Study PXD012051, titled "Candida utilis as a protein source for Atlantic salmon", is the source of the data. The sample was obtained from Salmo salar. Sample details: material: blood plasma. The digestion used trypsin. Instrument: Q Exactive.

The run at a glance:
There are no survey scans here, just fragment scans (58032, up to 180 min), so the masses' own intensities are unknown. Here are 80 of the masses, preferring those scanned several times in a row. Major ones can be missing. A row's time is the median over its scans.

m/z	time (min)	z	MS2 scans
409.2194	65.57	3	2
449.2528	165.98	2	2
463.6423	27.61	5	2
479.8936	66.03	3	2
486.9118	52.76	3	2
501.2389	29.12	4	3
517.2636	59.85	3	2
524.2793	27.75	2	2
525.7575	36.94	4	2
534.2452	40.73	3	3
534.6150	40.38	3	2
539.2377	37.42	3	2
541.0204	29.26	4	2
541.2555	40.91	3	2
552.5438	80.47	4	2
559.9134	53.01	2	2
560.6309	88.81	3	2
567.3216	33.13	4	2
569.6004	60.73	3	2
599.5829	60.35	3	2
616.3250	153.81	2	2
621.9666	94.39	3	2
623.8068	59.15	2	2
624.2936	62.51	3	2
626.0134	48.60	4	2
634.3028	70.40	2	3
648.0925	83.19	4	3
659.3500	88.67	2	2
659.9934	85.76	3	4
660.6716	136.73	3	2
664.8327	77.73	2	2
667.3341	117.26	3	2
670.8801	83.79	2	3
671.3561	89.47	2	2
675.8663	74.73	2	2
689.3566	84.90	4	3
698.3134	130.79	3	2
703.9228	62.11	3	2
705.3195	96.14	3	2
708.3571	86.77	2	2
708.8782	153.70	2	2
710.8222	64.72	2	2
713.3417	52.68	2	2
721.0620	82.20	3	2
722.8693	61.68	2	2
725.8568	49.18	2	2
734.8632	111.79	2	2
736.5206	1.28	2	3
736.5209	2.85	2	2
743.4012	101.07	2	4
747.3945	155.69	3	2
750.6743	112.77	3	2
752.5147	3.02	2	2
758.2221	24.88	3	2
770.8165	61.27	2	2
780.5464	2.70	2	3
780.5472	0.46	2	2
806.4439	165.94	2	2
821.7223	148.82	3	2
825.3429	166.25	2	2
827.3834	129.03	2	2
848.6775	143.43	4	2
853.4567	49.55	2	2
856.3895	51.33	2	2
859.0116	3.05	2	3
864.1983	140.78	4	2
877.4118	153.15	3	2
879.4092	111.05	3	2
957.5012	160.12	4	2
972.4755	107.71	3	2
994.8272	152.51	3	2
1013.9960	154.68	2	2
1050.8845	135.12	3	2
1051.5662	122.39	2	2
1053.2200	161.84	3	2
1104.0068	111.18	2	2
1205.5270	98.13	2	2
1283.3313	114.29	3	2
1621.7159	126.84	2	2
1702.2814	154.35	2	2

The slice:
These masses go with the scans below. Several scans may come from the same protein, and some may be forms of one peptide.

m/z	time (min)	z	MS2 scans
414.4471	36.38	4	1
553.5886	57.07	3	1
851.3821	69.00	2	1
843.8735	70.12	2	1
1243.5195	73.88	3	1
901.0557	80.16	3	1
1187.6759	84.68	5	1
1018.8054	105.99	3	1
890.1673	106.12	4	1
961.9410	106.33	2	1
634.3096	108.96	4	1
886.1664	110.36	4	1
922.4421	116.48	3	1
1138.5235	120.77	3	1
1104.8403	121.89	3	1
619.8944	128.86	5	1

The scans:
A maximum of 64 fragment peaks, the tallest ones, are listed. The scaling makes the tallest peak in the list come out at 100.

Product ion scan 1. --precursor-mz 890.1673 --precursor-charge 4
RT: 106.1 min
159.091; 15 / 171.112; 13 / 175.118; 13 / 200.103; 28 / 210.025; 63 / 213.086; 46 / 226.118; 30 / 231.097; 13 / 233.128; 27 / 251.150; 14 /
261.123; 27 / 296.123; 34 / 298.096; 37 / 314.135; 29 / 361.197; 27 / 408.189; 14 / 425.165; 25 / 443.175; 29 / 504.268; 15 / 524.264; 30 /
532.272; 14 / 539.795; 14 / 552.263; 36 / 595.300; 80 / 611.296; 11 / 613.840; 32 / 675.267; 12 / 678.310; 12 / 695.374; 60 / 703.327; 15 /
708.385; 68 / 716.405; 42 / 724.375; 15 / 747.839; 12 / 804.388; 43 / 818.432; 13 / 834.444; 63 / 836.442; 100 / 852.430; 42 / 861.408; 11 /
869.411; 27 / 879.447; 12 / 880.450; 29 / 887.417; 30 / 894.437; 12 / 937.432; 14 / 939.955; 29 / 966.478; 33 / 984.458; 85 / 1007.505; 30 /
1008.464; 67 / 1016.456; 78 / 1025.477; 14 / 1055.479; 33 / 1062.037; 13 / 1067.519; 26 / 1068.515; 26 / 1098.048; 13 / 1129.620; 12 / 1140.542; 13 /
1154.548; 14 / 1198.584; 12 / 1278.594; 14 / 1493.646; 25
Potential peptides:
- HC[+57.0215]ILAIQPDTEFTPPELDASSFHM[+15.9949]GPELC[+57.0215]TK (prob. 90%)
Source protein: Albumin 1 (alb1, P21848) (or a close relative)
Peak labels: 408.189 -> y3; 804.388 -> y7; 1016.456 -> y18(2+); 298.096 -> b2; 524.264 -> b4; 595.300 -> b5; 708.385 -> b6; 836.442 -> b7; 984.458 -> y18-CH4SO(2+); 818.432 -> b7-H2O; 296.123 -> PDT-H2O internal; 314.135 -> PDT internal; 443.175 -> PDTE internal; 552.263 -> PPELD internal

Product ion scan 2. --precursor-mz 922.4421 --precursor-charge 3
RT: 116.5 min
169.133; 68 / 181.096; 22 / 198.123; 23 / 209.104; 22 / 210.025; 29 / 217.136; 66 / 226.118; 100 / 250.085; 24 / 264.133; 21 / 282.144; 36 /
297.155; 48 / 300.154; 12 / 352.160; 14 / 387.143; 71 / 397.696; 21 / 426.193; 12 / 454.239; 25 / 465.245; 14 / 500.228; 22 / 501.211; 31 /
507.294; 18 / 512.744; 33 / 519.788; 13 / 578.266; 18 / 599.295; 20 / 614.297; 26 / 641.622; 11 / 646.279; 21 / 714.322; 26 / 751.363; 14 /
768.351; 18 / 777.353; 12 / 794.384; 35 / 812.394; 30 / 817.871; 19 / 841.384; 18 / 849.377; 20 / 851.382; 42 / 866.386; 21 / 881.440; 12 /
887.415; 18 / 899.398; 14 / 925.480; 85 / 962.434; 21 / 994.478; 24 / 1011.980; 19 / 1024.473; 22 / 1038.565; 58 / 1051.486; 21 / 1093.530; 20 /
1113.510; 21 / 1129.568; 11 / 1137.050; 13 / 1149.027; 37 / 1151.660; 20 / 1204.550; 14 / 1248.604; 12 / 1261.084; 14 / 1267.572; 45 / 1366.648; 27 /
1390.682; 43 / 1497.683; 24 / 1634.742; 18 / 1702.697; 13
Potential peptides:
- IMPQASFDQLHMVSETVHDVLHAC[+57.0215] (prob. 90%)
Source protein: Albumin 1 (alb1, P21848) (or a close relative)
Peak labels: 250.085 -> y2; 387.143 -> y3; 500.228 -> y4; 599.295 -> y5; 300.154 -> y5(2+); 714.322 -> y6; 851.382 -> y7; 426.193 -> y7(2+); 1051.486 -> y9; 1267.572 -> y11; 1366.648 -> y12; 1497.683 -> y13; 1634.742 -> y14; 817.871 -> y14(2+); 1261.084 -> y22(2+); 849.377 -> b15-NH3(2+); 217.136 -> a2; 297.155 -> PQA internal; 352.160 -> VHD internal; 465.245 -> HDVL internal; 646.279 -> PQASFD internal

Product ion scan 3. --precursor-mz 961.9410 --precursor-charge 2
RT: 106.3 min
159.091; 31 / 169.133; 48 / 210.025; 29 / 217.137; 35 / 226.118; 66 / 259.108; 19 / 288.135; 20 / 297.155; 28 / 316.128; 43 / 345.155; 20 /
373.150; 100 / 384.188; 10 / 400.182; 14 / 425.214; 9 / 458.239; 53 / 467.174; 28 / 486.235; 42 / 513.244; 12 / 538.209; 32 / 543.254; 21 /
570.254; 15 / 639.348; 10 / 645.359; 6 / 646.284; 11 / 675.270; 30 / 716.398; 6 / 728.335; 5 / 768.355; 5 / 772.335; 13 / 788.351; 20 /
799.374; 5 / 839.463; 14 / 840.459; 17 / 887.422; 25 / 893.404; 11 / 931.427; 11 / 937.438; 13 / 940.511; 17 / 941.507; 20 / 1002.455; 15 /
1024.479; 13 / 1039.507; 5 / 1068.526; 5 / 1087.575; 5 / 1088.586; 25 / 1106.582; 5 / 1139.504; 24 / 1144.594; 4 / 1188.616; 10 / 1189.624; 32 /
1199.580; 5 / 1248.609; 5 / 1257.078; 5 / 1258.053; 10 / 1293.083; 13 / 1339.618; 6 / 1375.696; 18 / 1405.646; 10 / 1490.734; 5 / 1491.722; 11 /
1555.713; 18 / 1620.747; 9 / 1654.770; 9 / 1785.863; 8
Potential peptides:
- HMVSETVHDVLHAC[+57.0215]C[+57.0215]K (prob. 99%)
Source protein: Albumin 1 (alb1, P21848) (or a close relative)
Peak labels: 467.174 -> y3; 538.209 -> y4; 675.270 -> y5; 788.351 -> y6; 887.422 -> y7; 1002.455 -> y8; 1139.504 -> y9; 570.254 -> y9(2+); 1339.618 -> y11; 1555.713 -> y13; 1654.770 -> y14; 893.404 -> y15(2+); 1248.609 -> b11

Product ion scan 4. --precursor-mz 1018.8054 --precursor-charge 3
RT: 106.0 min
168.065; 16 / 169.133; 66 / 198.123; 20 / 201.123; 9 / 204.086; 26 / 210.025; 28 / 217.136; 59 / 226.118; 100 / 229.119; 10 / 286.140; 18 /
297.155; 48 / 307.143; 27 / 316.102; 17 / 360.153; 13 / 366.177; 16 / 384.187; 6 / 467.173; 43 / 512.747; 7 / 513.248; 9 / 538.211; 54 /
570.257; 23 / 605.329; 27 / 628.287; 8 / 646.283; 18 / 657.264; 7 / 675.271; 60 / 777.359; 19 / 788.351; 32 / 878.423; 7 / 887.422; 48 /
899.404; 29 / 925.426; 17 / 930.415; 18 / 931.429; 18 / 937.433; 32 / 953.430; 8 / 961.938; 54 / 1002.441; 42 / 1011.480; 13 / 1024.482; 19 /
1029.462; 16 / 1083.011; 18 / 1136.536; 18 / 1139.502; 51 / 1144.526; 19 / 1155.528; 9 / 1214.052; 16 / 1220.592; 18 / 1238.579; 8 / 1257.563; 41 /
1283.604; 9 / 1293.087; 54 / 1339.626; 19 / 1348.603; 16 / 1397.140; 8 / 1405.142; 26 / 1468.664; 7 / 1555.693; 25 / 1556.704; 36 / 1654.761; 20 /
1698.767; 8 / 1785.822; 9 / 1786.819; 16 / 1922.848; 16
Compared with scan 3, this peptide measures about 1131.53 Da heavier. Shared peaks include that scan's y6, y7, y8, y9, y9(2+), y11, y13 and y14.
Potential peptides:
- IMPQASFDQ[+0.9840]LHMVSETVHDVLHAC[+57.0215]C[+57.0215]K (prob. 95%)
Source protein: Albumin 1 (alb1, P21848) (or a close relative)
Peak labels: 307.143 -> y2; 467.173 -> y3; 538.211 -> y4; 675.271 -> y5; 788.351 -> y6; 887.422 -> y7; 1002.441 -> y8; 1139.502 -> y9; 570.257 -> y9(2+); 1238.579 -> y10; 1339.626 -> y11; 1468.664 -> y12; 1555.693 -> y13; 1654.761 -> y14; 1785.822 -> y15; 1922.848 -> y16; 961.938 -> y16(2+); 1083.011 -> y18(2+); 1214.052 -> y20(2+); 1257.563 -> y21(2+); 1293.087 -> y22(2+); 937.433 -> y24(3+); 953.430 -> y16-NH3(2+); 1348.603 -> y23-NH3(2+); 1397.140 -> y24-NH3(2+); 1698.767 -> b15-NH3; 217.136 -> a2; 198.123 -> PQ-CO internal; 201.123 -> TV internal; 226.118 -> PQ internal; 297.155 -> PQA internal; 384.187 -> PQAS internal; 646.283 -> PQASFD internal; 1556.704 -> y13 13C; 1786.819 -> y15 13C

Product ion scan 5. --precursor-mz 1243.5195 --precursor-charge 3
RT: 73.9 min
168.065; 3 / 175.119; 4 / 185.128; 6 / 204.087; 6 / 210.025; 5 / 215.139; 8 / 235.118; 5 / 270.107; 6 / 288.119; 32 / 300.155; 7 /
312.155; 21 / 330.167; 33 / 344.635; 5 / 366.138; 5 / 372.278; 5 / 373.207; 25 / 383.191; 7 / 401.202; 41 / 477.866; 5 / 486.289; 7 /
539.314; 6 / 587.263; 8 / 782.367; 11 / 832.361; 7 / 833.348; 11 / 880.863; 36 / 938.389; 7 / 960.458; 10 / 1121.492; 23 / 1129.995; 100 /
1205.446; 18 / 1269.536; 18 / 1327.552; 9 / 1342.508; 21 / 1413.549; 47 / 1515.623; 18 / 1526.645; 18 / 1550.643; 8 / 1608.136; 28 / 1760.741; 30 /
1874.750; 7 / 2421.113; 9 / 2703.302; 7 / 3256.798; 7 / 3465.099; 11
Potential peptides:
- LTDAIDATC[+57.0215]DDYDPSSIN[+0.9840]PHIAHC[+57.0215]C[+57.0215]NQSYSMR (prob. 50%)
Source protein: Albumin 1 (alb1, P21848) (or a close relative), if the peptide is right
Peak labels: 175.119 -> y1; 1205.446 -> y9; 1342.508 -> y10; 1413.549 -> y11; 1526.645 -> y12; 832.361 -> y13(2+); 1760.741 -> y14; 880.863 -> y14(2+); 938.389 -> y15(2+); 1269.536 -> y21(2+); 1608.136 -> y27(2+); 215.139 -> b2; 330.167 -> b3; 401.202 -> b4; 1121.492 -> y19-H2O(2+); 312.155 -> b3-H2O; 383.191 -> b4-H2O; 373.207 -> a4; 185.128 -> AI internal; 235.118 -> PH internal; 270.107 -> TDA-H2O internal; 288.119 -> TDA internal; 300.155 -> DAI internal

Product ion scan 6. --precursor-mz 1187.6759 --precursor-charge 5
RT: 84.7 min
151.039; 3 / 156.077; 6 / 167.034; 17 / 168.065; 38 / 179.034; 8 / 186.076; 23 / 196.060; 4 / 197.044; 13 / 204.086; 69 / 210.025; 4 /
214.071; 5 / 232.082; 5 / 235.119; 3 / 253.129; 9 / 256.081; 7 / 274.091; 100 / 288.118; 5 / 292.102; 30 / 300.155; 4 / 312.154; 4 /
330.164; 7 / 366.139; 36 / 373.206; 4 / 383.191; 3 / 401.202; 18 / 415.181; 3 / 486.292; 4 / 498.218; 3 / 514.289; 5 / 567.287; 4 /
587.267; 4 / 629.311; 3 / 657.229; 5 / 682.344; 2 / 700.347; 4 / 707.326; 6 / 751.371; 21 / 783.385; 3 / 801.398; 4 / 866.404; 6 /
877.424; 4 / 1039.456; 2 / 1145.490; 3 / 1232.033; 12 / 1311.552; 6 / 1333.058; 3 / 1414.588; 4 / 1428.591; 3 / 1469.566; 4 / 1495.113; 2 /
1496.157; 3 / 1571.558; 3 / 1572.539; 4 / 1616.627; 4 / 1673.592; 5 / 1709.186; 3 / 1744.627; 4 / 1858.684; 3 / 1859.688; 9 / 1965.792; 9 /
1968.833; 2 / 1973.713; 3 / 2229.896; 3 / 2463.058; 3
Potential peptides: none found

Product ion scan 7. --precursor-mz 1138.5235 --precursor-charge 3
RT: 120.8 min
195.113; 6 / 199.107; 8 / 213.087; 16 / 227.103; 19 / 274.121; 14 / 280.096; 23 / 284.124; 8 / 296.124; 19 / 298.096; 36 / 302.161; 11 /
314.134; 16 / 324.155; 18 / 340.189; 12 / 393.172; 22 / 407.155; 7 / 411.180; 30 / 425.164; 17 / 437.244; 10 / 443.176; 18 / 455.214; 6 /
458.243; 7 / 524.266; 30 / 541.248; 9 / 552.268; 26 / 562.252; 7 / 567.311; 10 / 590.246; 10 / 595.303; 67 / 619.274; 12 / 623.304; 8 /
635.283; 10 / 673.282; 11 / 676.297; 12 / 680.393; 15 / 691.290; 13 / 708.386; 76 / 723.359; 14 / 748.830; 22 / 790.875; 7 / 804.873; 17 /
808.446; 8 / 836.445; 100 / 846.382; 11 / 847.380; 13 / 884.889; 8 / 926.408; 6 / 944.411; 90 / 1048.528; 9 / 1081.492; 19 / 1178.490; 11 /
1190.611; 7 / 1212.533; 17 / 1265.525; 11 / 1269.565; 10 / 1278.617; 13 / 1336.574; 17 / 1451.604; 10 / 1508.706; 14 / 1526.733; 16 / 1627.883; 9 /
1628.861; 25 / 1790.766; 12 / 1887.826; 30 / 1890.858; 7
Against scan 1, the neutral mass is about 144.09 Da lighter. The peaks in common include that scan's b2, b4, b5, b6 and b7.
Potential peptides:
- HC[+57.0215]ILAIQPDTEFTPPELDASSFHMGPELC[+57.0215]T (prob. 99%)
Source protein: Albumin 1 (alb1, P21848) (or a close relative)
Peak labels: 280.096 -> y2; 619.274 -> y5; 676.297 -> y6; 944.411 -> y8; 1178.490 -> y10; 1265.525 -> y11; 1336.574 -> y12; 1451.604 -> y13; 1790.766 -> y16; 1887.826 -> y17; 298.096 -> b2; 411.180 -> b3; 524.266 -> b4; 595.303 -> b5; 708.386 -> b6; 836.445 -> b7; 1048.528 -> b9; 1278.617 -> b11; 1526.733 -> b13; 393.172 -> b3-H2O; 458.243 -> b8-H2O(2+); 1508.706 -> b13-H2O; 567.311 -> a5; 680.393 -> a6; 808.446 -> a7; 195.113 -> PP internal; 199.107 -> TP internal; 213.087 -> PD internal; 227.103 -> PE internal; 274.121 -> C[+57.0215]I internal; 284.124 -> GPE internal; 296.124 -> PDT-H2O internal; 314.134 -> PDT internal; 324.155 -> PPE internal; 340.189 -> PEL internal; 443.176 -> PDTE internal; 455.214 -> PELD internal; 552.268 -> PPELD internal; 590.246 -> PDTEF internal; 623.304 -> PPELDA internal; 691.290 -> PDTEFT internal

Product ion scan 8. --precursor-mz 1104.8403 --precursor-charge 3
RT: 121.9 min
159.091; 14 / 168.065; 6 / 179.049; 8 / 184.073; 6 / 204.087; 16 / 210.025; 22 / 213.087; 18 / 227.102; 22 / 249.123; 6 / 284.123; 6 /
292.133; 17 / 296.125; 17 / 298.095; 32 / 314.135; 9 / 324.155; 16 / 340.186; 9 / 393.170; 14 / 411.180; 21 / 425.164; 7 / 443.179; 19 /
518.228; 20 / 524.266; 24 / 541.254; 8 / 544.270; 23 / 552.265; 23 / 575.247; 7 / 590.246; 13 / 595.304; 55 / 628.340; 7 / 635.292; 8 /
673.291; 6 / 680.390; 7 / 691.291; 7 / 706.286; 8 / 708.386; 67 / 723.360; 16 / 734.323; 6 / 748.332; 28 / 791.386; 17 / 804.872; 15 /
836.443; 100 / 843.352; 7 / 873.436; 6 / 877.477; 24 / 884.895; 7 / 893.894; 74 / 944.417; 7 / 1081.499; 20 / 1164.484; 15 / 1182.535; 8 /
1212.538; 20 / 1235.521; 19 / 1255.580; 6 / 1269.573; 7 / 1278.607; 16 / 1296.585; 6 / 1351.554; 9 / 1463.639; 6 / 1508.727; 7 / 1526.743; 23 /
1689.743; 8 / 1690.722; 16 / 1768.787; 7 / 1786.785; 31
Relative to scan 7, the neutral mass is about 101.05 Da lighter. Recurring here: scan 7's b2, b3, b4, b5, b6, b7, b11 and b13. Moved by the same mass: that scan's y2 to 179.049 (y1 here), y5 to 518.228 (y4 here), y6 to 575.247 (y5 here), y8 to 843.352 (y7 here), y11 to 1164.484 (y10 here).
Potential peptides:
- HC[+57.0215]ILAIQPDTEFTPPELDASSFHMGPELC[+57.0215] (prob. 99%)
Source protein: Albumin 1 (alb1, P21848) (or a close relative)
Peak labels: 179.049 -> y1; 292.133 -> y2; 518.228 -> y4; 575.247 -> y5; 706.286 -> y6; 843.352 -> y7; 1164.484 -> y10; 1235.521 -> y11; 1463.639 -> y13; 1689.743 -> y15; 1786.785 -> y16; 893.894 -> y16(2+); 944.417 -> y17(2+); 298.095 -> b2; 411.180 -> b3; 524.266 -> b4; 595.304 -> b5; 708.386 -> b6; 836.443 -> b7; 1278.607 -> b11; 1526.743 -> b13; 1768.787 -> y16-H2O; 884.895 -> y16-H2O(2+); 393.170 -> b3-H2O; 1508.727 -> b13-H2O; 680.390 -> a6; 213.087 -> PD internal; 227.102 -> PE internal; 249.123 -> FT internal; 284.123 -> GPE internal; 296.125 -> PDT-H2O internal; 314.135 -> PDT internal; 324.155 -> PPE internal; 340.186 -> PEL internal; 443.179 -> PDTE internal; 552.265 -> PPELD internal; 590.246 -> PDTEF internal; 691.291 -> PDTEFT internal

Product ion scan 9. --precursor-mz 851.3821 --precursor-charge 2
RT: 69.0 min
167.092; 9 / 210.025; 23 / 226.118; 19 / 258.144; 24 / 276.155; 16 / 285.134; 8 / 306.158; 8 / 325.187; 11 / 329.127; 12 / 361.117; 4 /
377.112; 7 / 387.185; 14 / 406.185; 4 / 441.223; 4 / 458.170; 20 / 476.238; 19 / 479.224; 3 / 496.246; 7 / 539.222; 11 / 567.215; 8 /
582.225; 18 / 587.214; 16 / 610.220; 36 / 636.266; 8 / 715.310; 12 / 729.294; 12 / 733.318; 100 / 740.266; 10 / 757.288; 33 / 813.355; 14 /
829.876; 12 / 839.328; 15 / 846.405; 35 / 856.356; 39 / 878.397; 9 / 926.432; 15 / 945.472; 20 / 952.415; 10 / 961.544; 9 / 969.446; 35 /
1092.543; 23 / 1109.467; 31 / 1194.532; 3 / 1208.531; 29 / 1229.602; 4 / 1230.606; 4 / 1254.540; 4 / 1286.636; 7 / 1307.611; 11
Potential peptides:
- [+43.0058]-DEQGHFVLPC[+57.0215]AEEK (prob. 85%)
Source protein: Albumin 1 (alb1, P21848)
Peak labels: 276.155 -> y2; 476.238 -> y4; 636.266 -> y5; 733.318 -> y6; 846.405 -> y7; 945.472 -> y8; 1092.543 -> y9; 1229.602 -> y10; 1286.636 -> y11; 610.220 -> b5; 757.288 -> b6; 856.356 -> b7; 969.446 -> b8; 258.144 -> y2-H2O; 387.185 -> y3-H2O; 715.310 -> y6-H2O; 740.266 -> b6-NH3; 839.328 -> b7-NH3; 952.415 -> b8-NH3; 1208.531 -> b10-H2O; 582.225 -> a5; 729.294 -> a6; 285.134 -> HF internal; 329.127 -> PC[+57.0215]A internal; 361.117 -> C[+57.0215]AE internal; 441.223 -> GHFV internal; 458.170 -> PC[+57.0215]AE internal; 587.214 -> PC[+57.0215]AEE internal; 1230.606 -> y10 13C

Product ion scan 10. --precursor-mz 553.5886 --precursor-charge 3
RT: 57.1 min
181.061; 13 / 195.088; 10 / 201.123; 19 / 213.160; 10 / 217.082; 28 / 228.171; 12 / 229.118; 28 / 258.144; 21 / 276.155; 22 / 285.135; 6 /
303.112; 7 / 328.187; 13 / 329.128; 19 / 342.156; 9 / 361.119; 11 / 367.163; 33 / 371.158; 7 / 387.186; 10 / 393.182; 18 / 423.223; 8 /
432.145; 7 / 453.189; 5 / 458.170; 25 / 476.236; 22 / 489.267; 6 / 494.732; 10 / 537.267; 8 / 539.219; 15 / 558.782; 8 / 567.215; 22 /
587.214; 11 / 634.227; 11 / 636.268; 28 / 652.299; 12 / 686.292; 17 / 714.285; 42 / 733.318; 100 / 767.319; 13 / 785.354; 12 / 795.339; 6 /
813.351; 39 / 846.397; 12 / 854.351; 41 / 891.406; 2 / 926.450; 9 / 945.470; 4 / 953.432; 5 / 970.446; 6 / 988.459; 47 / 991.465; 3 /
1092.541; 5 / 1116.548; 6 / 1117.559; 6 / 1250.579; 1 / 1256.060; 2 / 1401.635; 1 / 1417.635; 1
Against scan 9, the neutral mass is about 43.01 Da lighter. The peaks in common include that scan's y2, y4, y5, y6, y7, y8 and y9. Moved by the same mass: that scan's b5 to 567.215, b6 to 714.285, b7 to 813.351.
Potential peptides:
- DEQGHFVLPC[+57.0215]AEEK (prob. 99%)
Source protein: Albumin 1 (alb1, P21848)
Peak labels: 276.155 -> y2; 476.236 -> y4; 636.268 -> y5; 733.318 -> y6; 367.163 -> y6(2+); 846.397 -> y7; 945.470 -> y8; 1092.541 -> y9; 567.215 -> b5; 714.285 -> b6; 813.351 -> b7; 258.144 -> y2-H2O; 387.186 -> y3-H2O; 795.339 -> b7-H2O; 217.082 -> a2; 539.219 -> a5; 686.292 -> a6; 785.354 -> a7; 195.088 -> GH internal; 213.160 -> VL internal; 285.135 -> HF internal; 329.128 -> PC[+57.0215]A internal; 342.156 -> GHF internal; 361.119 -> C[+57.0215]AE internal; 458.170 -> PC[+57.0215]AE internal; 587.214 -> PC[+57.0215]AEE internal
Probable co-eluting peptide: MC[+57.0215]AAEAAVSDDNFEK, 3+, precursor 553.23. Ions: 423.223 -> y3; 537.267 -> y4; 767.319 -> y6; 854.351 -> y7

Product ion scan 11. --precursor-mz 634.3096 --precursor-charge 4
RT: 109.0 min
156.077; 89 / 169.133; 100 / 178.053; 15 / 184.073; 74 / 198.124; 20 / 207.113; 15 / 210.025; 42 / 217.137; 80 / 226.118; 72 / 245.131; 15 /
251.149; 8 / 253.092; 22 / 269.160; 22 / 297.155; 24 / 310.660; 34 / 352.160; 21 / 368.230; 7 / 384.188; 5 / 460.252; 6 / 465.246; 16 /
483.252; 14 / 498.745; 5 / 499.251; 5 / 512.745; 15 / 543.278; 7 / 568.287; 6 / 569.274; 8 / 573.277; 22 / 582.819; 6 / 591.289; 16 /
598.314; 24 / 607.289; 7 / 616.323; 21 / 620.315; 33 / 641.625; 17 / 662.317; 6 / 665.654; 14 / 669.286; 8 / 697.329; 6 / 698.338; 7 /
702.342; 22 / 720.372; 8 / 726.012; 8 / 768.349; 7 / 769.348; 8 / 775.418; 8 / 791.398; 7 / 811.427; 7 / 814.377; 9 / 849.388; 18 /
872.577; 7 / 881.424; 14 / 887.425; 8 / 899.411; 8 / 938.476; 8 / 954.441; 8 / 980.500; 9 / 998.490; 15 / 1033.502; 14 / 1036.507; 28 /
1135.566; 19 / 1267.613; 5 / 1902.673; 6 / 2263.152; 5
Potential peptides:
- IMPQASFDQLHMVSETVHDVLH (prob. 90%)
Source protein: Albumin 1 (alb1, P21848) (or a close relative)
Peak labels: 156.077 -> y1; 269.160 -> y2; 368.230 -> y3; 483.252 -> y4; 620.315 -> y5; 310.660 -> y5(2+); 1036.507 -> y9; 1135.566 -> y10; 568.287 -> y10(2+); 702.342 -> y12(2+); 573.277 -> y20(4+); 245.131 -> b2; 251.149 -> y2-H2O; 465.246 -> y4-H2O; 849.388 -> b15-NH3(2+); 899.411 -> b16-H2O(2+); 217.137 -> a2; 1267.613 -> parent(2+); 297.155 -> PQA internal; 352.160 -> VHD internal; 384.188 -> PQAS internal

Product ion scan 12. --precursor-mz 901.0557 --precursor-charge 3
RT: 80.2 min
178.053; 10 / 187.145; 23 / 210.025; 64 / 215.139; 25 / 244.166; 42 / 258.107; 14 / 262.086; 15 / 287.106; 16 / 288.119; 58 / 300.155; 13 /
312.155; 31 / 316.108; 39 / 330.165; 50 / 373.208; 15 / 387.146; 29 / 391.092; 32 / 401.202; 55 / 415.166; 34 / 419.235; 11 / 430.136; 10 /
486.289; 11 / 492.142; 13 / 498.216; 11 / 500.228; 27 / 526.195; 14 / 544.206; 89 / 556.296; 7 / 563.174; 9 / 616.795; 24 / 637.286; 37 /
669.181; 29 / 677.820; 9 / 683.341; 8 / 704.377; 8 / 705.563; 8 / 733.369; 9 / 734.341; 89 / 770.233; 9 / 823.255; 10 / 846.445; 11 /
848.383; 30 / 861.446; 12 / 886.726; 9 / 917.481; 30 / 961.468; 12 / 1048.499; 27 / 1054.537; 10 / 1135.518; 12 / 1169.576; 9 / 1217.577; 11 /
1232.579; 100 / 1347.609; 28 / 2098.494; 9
Potential peptides:
- LTDAIDATC[+57.0215]DDYDPSSINPHIAHC[+57.0215] (prob. 99%)
Source protein: Albumin 1 (alb1, P21848) (or a close relative)
Peak labels: 316.108 -> y2; 387.146 -> y3; 500.228 -> y4; 637.286 -> y5; 734.341 -> y6; 848.383 -> y7; 961.468 -> y8; 1048.499 -> y9; 1232.579 -> y11; 616.795 -> y11(2+); 1347.609 -> y12; 215.139 -> b2; 330.165 -> b3; 401.202 -> b4; 312.155 -> b3-H2O; 187.145 -> a2; 373.208 -> a4; 262.086 -> TC[+57.0215] internal; 288.119 -> TDA internal; 300.155 -> DAI internal; 391.092 -> C[+57.0215]DD internal; 492.142 -> TC[+57.0215]DD internal; 556.296 -> PHIAH internal

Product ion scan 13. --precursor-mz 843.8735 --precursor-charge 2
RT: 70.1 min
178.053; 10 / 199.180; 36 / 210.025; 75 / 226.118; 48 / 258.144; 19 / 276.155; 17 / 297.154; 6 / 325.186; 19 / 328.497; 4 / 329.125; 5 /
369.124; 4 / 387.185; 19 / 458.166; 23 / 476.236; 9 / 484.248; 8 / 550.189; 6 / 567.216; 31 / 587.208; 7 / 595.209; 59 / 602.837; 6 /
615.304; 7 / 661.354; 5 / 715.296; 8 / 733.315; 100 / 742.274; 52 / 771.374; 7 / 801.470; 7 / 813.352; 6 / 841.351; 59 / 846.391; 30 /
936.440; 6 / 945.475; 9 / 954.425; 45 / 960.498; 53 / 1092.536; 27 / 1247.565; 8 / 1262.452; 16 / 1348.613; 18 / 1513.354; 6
Against scan 10, this peptide measures about 27.99 Da heavier. Recurring here: scan 10's y2, y4, y6, y7, y8 and y9. Shifted by that mass: that scan's b5 to 595.209, b6 to 742.274, b7 to 841.351.
Potential peptides:
- [+27.9949]-DEQGHFVLPC[+57.0215]AEEK (prob. 80%)
Source protein: Albumin 1 (alb1, P21848), if the peptide is right
Peak labels: 276.155 -> y2; 476.236 -> y4; 733.315 -> y6; 846.391 -> y7; 945.475 -> y8; 1092.536 -> y9; 615.304 -> y10(2+); 595.209 -> b5; 742.274 -> b6; 841.351 -> b7; 954.425 -> b8; 258.144 -> y2-H2O; 387.185 -> y3-H2O; 715.296 -> y6-H2O; 567.216 -> a5; 813.352 -> a7; 329.125 -> PC[+57.0215]A internal; 458.166 -> PC[+57.0215]AE internal; 587.208 -> PC[+57.0215]AEE internal

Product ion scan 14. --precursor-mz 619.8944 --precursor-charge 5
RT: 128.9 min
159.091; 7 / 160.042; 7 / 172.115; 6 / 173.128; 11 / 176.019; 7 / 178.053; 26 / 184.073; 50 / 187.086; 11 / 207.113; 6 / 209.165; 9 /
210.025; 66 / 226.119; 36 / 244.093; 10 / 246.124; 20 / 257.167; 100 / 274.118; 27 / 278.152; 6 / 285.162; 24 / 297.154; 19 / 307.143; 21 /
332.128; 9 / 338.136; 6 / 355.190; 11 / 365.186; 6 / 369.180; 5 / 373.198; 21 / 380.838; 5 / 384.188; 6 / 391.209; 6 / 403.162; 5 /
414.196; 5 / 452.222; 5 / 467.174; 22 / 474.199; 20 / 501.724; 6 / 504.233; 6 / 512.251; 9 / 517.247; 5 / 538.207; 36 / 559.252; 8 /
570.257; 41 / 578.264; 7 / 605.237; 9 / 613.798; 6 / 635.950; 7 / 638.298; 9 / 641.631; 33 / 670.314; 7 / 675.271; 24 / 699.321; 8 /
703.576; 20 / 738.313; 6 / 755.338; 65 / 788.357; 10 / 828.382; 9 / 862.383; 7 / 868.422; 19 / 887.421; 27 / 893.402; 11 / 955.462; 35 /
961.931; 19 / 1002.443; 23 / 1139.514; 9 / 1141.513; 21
Against scan 4, the neutral mass is about 41.04 Da heavier. The peaks in common include scan 4's y4, y5, y6, y7, y8, y9, y9(2+) and y16(2+).
Potential peptides:
- [+26.0157]-IM[+15.9949]PQASFDQLHMVSETVHDVLHAC[+57.0215]C[+57.0215]K (prob. 80%)
- [+26.0157]-IMP[+15.9949]QASFDQLHMVSETVHDVLHAC[+57.0215]C[+57.0215]K (prob. 5%)
Too few site-determining ions to place the modification firmly.
Source protein: Albumin 1 (alb1, P21848) (or a close relative)
Peak labels (top candidate): 307.143 -> y2; 467.174 -> y3; 538.207 -> y4; 675.271 -> y5; 338.136 -> y5(2+); 788.357 -> y6; 887.421 -> y7; 1002.443 -> y8; 501.724 -> y8(2+); 1139.514 -> y9; 570.257 -> y9(2+); 893.402 -> y15(2+); 961.931 -> y16(2+); 641.631 -> y16(3+); 384.188 -> b3; 512.251 -> b4; 670.314 -> b6; 868.422 -> b8-CH4SO; 297.154 -> PQA internal

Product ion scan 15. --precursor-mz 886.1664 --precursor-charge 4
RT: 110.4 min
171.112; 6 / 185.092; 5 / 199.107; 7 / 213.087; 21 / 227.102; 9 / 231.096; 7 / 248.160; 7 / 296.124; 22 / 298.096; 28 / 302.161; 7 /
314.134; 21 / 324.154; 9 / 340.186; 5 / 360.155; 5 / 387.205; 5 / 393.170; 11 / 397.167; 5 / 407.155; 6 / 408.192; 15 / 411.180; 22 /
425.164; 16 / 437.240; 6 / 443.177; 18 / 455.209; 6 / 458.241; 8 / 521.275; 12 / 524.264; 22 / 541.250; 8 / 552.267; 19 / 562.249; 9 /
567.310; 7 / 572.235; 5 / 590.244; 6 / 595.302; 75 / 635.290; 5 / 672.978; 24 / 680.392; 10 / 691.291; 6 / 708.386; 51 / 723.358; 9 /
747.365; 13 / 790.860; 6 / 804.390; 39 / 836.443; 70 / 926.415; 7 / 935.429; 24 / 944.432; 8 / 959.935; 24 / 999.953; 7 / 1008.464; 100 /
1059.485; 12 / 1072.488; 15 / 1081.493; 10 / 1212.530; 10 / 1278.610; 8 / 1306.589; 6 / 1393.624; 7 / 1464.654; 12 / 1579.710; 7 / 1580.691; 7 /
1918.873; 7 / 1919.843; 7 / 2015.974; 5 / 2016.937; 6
Compared with scan 1, the neutral mass is about 16.00 Da lighter. Recurring here: scan 1's b2, b4, b5, b6, b7, y3 and y7. Shifted by that mass, divided by the ion's charge: scan 1's y18(2+) to 1008.464.
Potential peptides:
- HC[+57.0215]ILAIQPDTEFTPPELDASSFHMGPELC[+57.0215]TK (prob. 99%)
Source protein: Albumin 1 (alb1, P21848) (or a close relative)
Peak labels: 248.160 -> y2; 408.192 -> y3; 521.275 -> y4; 747.365 -> y6; 804.390 -> y7; 935.429 -> y8; 1072.488 -> y9; 1306.589 -> y11; 1393.624 -> y12; 1464.654 -> y13; 1918.873 -> y17; 959.935 -> y17(2+); 1008.464 -> y18(2+); 298.096 -> b2; 411.180 -> b3; 524.264 -> b4; 595.302 -> b5; 708.386 -> b6; 836.443 -> b7; 1278.610 -> b11; 999.953 -> y18-NH3(2+); 393.170 -> b3-H2O; 458.241 -> b8-H2O(2+); 567.310 -> a5; 680.392 -> a6; 171.112 -> TP-CO internal; 185.092 -> PD-CO internal; 199.107 -> TP internal; 213.087 -> PD internal; 227.102 -> PE internal; 231.096 -> TE internal; 296.124 -> PDT-H2O internal; 314.134 -> PDT internal; 324.154 -> PPE internal; 340.186 -> PEL internal; 387.205 -> C[+57.0215]IL internal; 437.240 -> PPEL internal; 443.177 -> PDTE internal; 552.267 -> PPELD internal; 590.244 -> PDTEF internal; 691.291 -> PDTEFT internal

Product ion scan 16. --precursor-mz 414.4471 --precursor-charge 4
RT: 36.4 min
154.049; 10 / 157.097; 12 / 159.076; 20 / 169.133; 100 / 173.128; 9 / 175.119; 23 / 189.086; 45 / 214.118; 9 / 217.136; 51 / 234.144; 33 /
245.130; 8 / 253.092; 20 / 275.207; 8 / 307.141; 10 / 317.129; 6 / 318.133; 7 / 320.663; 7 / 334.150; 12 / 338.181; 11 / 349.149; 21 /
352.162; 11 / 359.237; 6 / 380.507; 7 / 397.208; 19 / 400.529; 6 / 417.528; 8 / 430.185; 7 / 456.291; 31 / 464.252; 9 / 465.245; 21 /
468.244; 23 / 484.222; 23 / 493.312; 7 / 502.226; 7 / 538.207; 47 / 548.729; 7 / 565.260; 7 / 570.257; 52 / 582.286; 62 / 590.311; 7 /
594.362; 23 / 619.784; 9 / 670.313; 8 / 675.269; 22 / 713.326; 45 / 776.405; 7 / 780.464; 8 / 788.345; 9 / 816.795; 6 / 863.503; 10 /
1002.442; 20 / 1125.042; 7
Relative to scan 3, the neutral mass is about 268.11 Da lighter. Recurring here: that scan's y4, y5, y6, y8 and y9(2+).
Potential peptides:
- VSETVHDVLHAC[+57.0215]C[+57.0215]K (prob. 99%)
Source protein: Albumin 1 (alb1, P21848) (or a close relative)
Peak labels: 307.141 -> y2; 538.207 -> y4; 675.269 -> y5; 788.345 -> y6; 1002.442 -> y8; 570.257 -> y9(2+); 380.507 -> y9(3+); 619.784 -> y10(2+); 670.313 -> y11(2+)

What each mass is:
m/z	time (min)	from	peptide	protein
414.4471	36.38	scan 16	VSETVHDVLHAC[+57.0215]C[+57.0215]K	alb1 (or a close relative)
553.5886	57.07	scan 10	DEQGHFVLPC[+57.0215]AEEK	alb1
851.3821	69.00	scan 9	[+43.0058]-DEQGHFVLPC[+57.0215]AEEK	alb1
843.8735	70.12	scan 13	[+27.9949]-DEQGHFVLPC[+57.0215]AEEK (uncertain)	alb1, if the peptide is right
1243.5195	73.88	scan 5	LTDAIDATC[+57.0215]DDYDPSSIN[+0.9840]PHIAHC[+57.0215]C[+57.0215]NQSYSMR (only a guess)	alb1 (or a close relative), if the peptide is right
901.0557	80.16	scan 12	LTDAIDATC[+57.0215]DDYDPSSINPHIAHC[+57.0215]	alb1 (or a close relative)
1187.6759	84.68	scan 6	not assigned	-
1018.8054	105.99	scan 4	IMPQASFDQ[+0.9840]LHMVSETVHDVLHAC[+57.0215]C[+57.0215]K	alb1 (or a close relative)
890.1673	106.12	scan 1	HC[+57.0215]ILAIQPDTEFTPPELDASSFHM[+15.9949]GPELC[+57.0215]TK	alb1 (or a close relative)
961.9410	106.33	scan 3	HMVSETVHDVLHAC[+57.0215]C[+57.0215]K	alb1 (or a close relative)
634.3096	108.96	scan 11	IMPQASFDQLHMVSETVHDVLH	alb1 (or a close relative)
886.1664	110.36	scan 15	HC[+57.0215]ILAIQPDTEFTPPELDASSFHMGPELC[+57.0215]TK	alb1 (or a close relative)
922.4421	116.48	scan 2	IMPQASFDQLHMVSETVHDVLHAC[+57.0215]	alb1 (or a close relative)
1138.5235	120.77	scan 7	HC[+57.0215]ILAIQPDTEFTPPELDASSFHMGPELC[+57.0215]T	alb1 (or a close relative)
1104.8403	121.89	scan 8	HC[+57.0215]ILAIQPDTEFTPPELDASSFHMGPELC[+57.0215]	alb1 (or a close relative)
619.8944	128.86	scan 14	[+26.0157]-IM[+15.9949]PQASFDQLHMVSETVHDVLHAC[+57.0215]C[+57.0215]K (site uncertain)	alb1 (or a close relative)

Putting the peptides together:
- Scans 1, 2, 3, 4, 7, 8, 9, 10, 11, 12, 14, 15 and 16: 10 peptides of Albumin 1 (alb1, P21848). These scans cover residues 436-499 and 509-539 of its 608 residues. 9 of the peptides could also come from a close relative. Scans 5 and 13 may belong here too.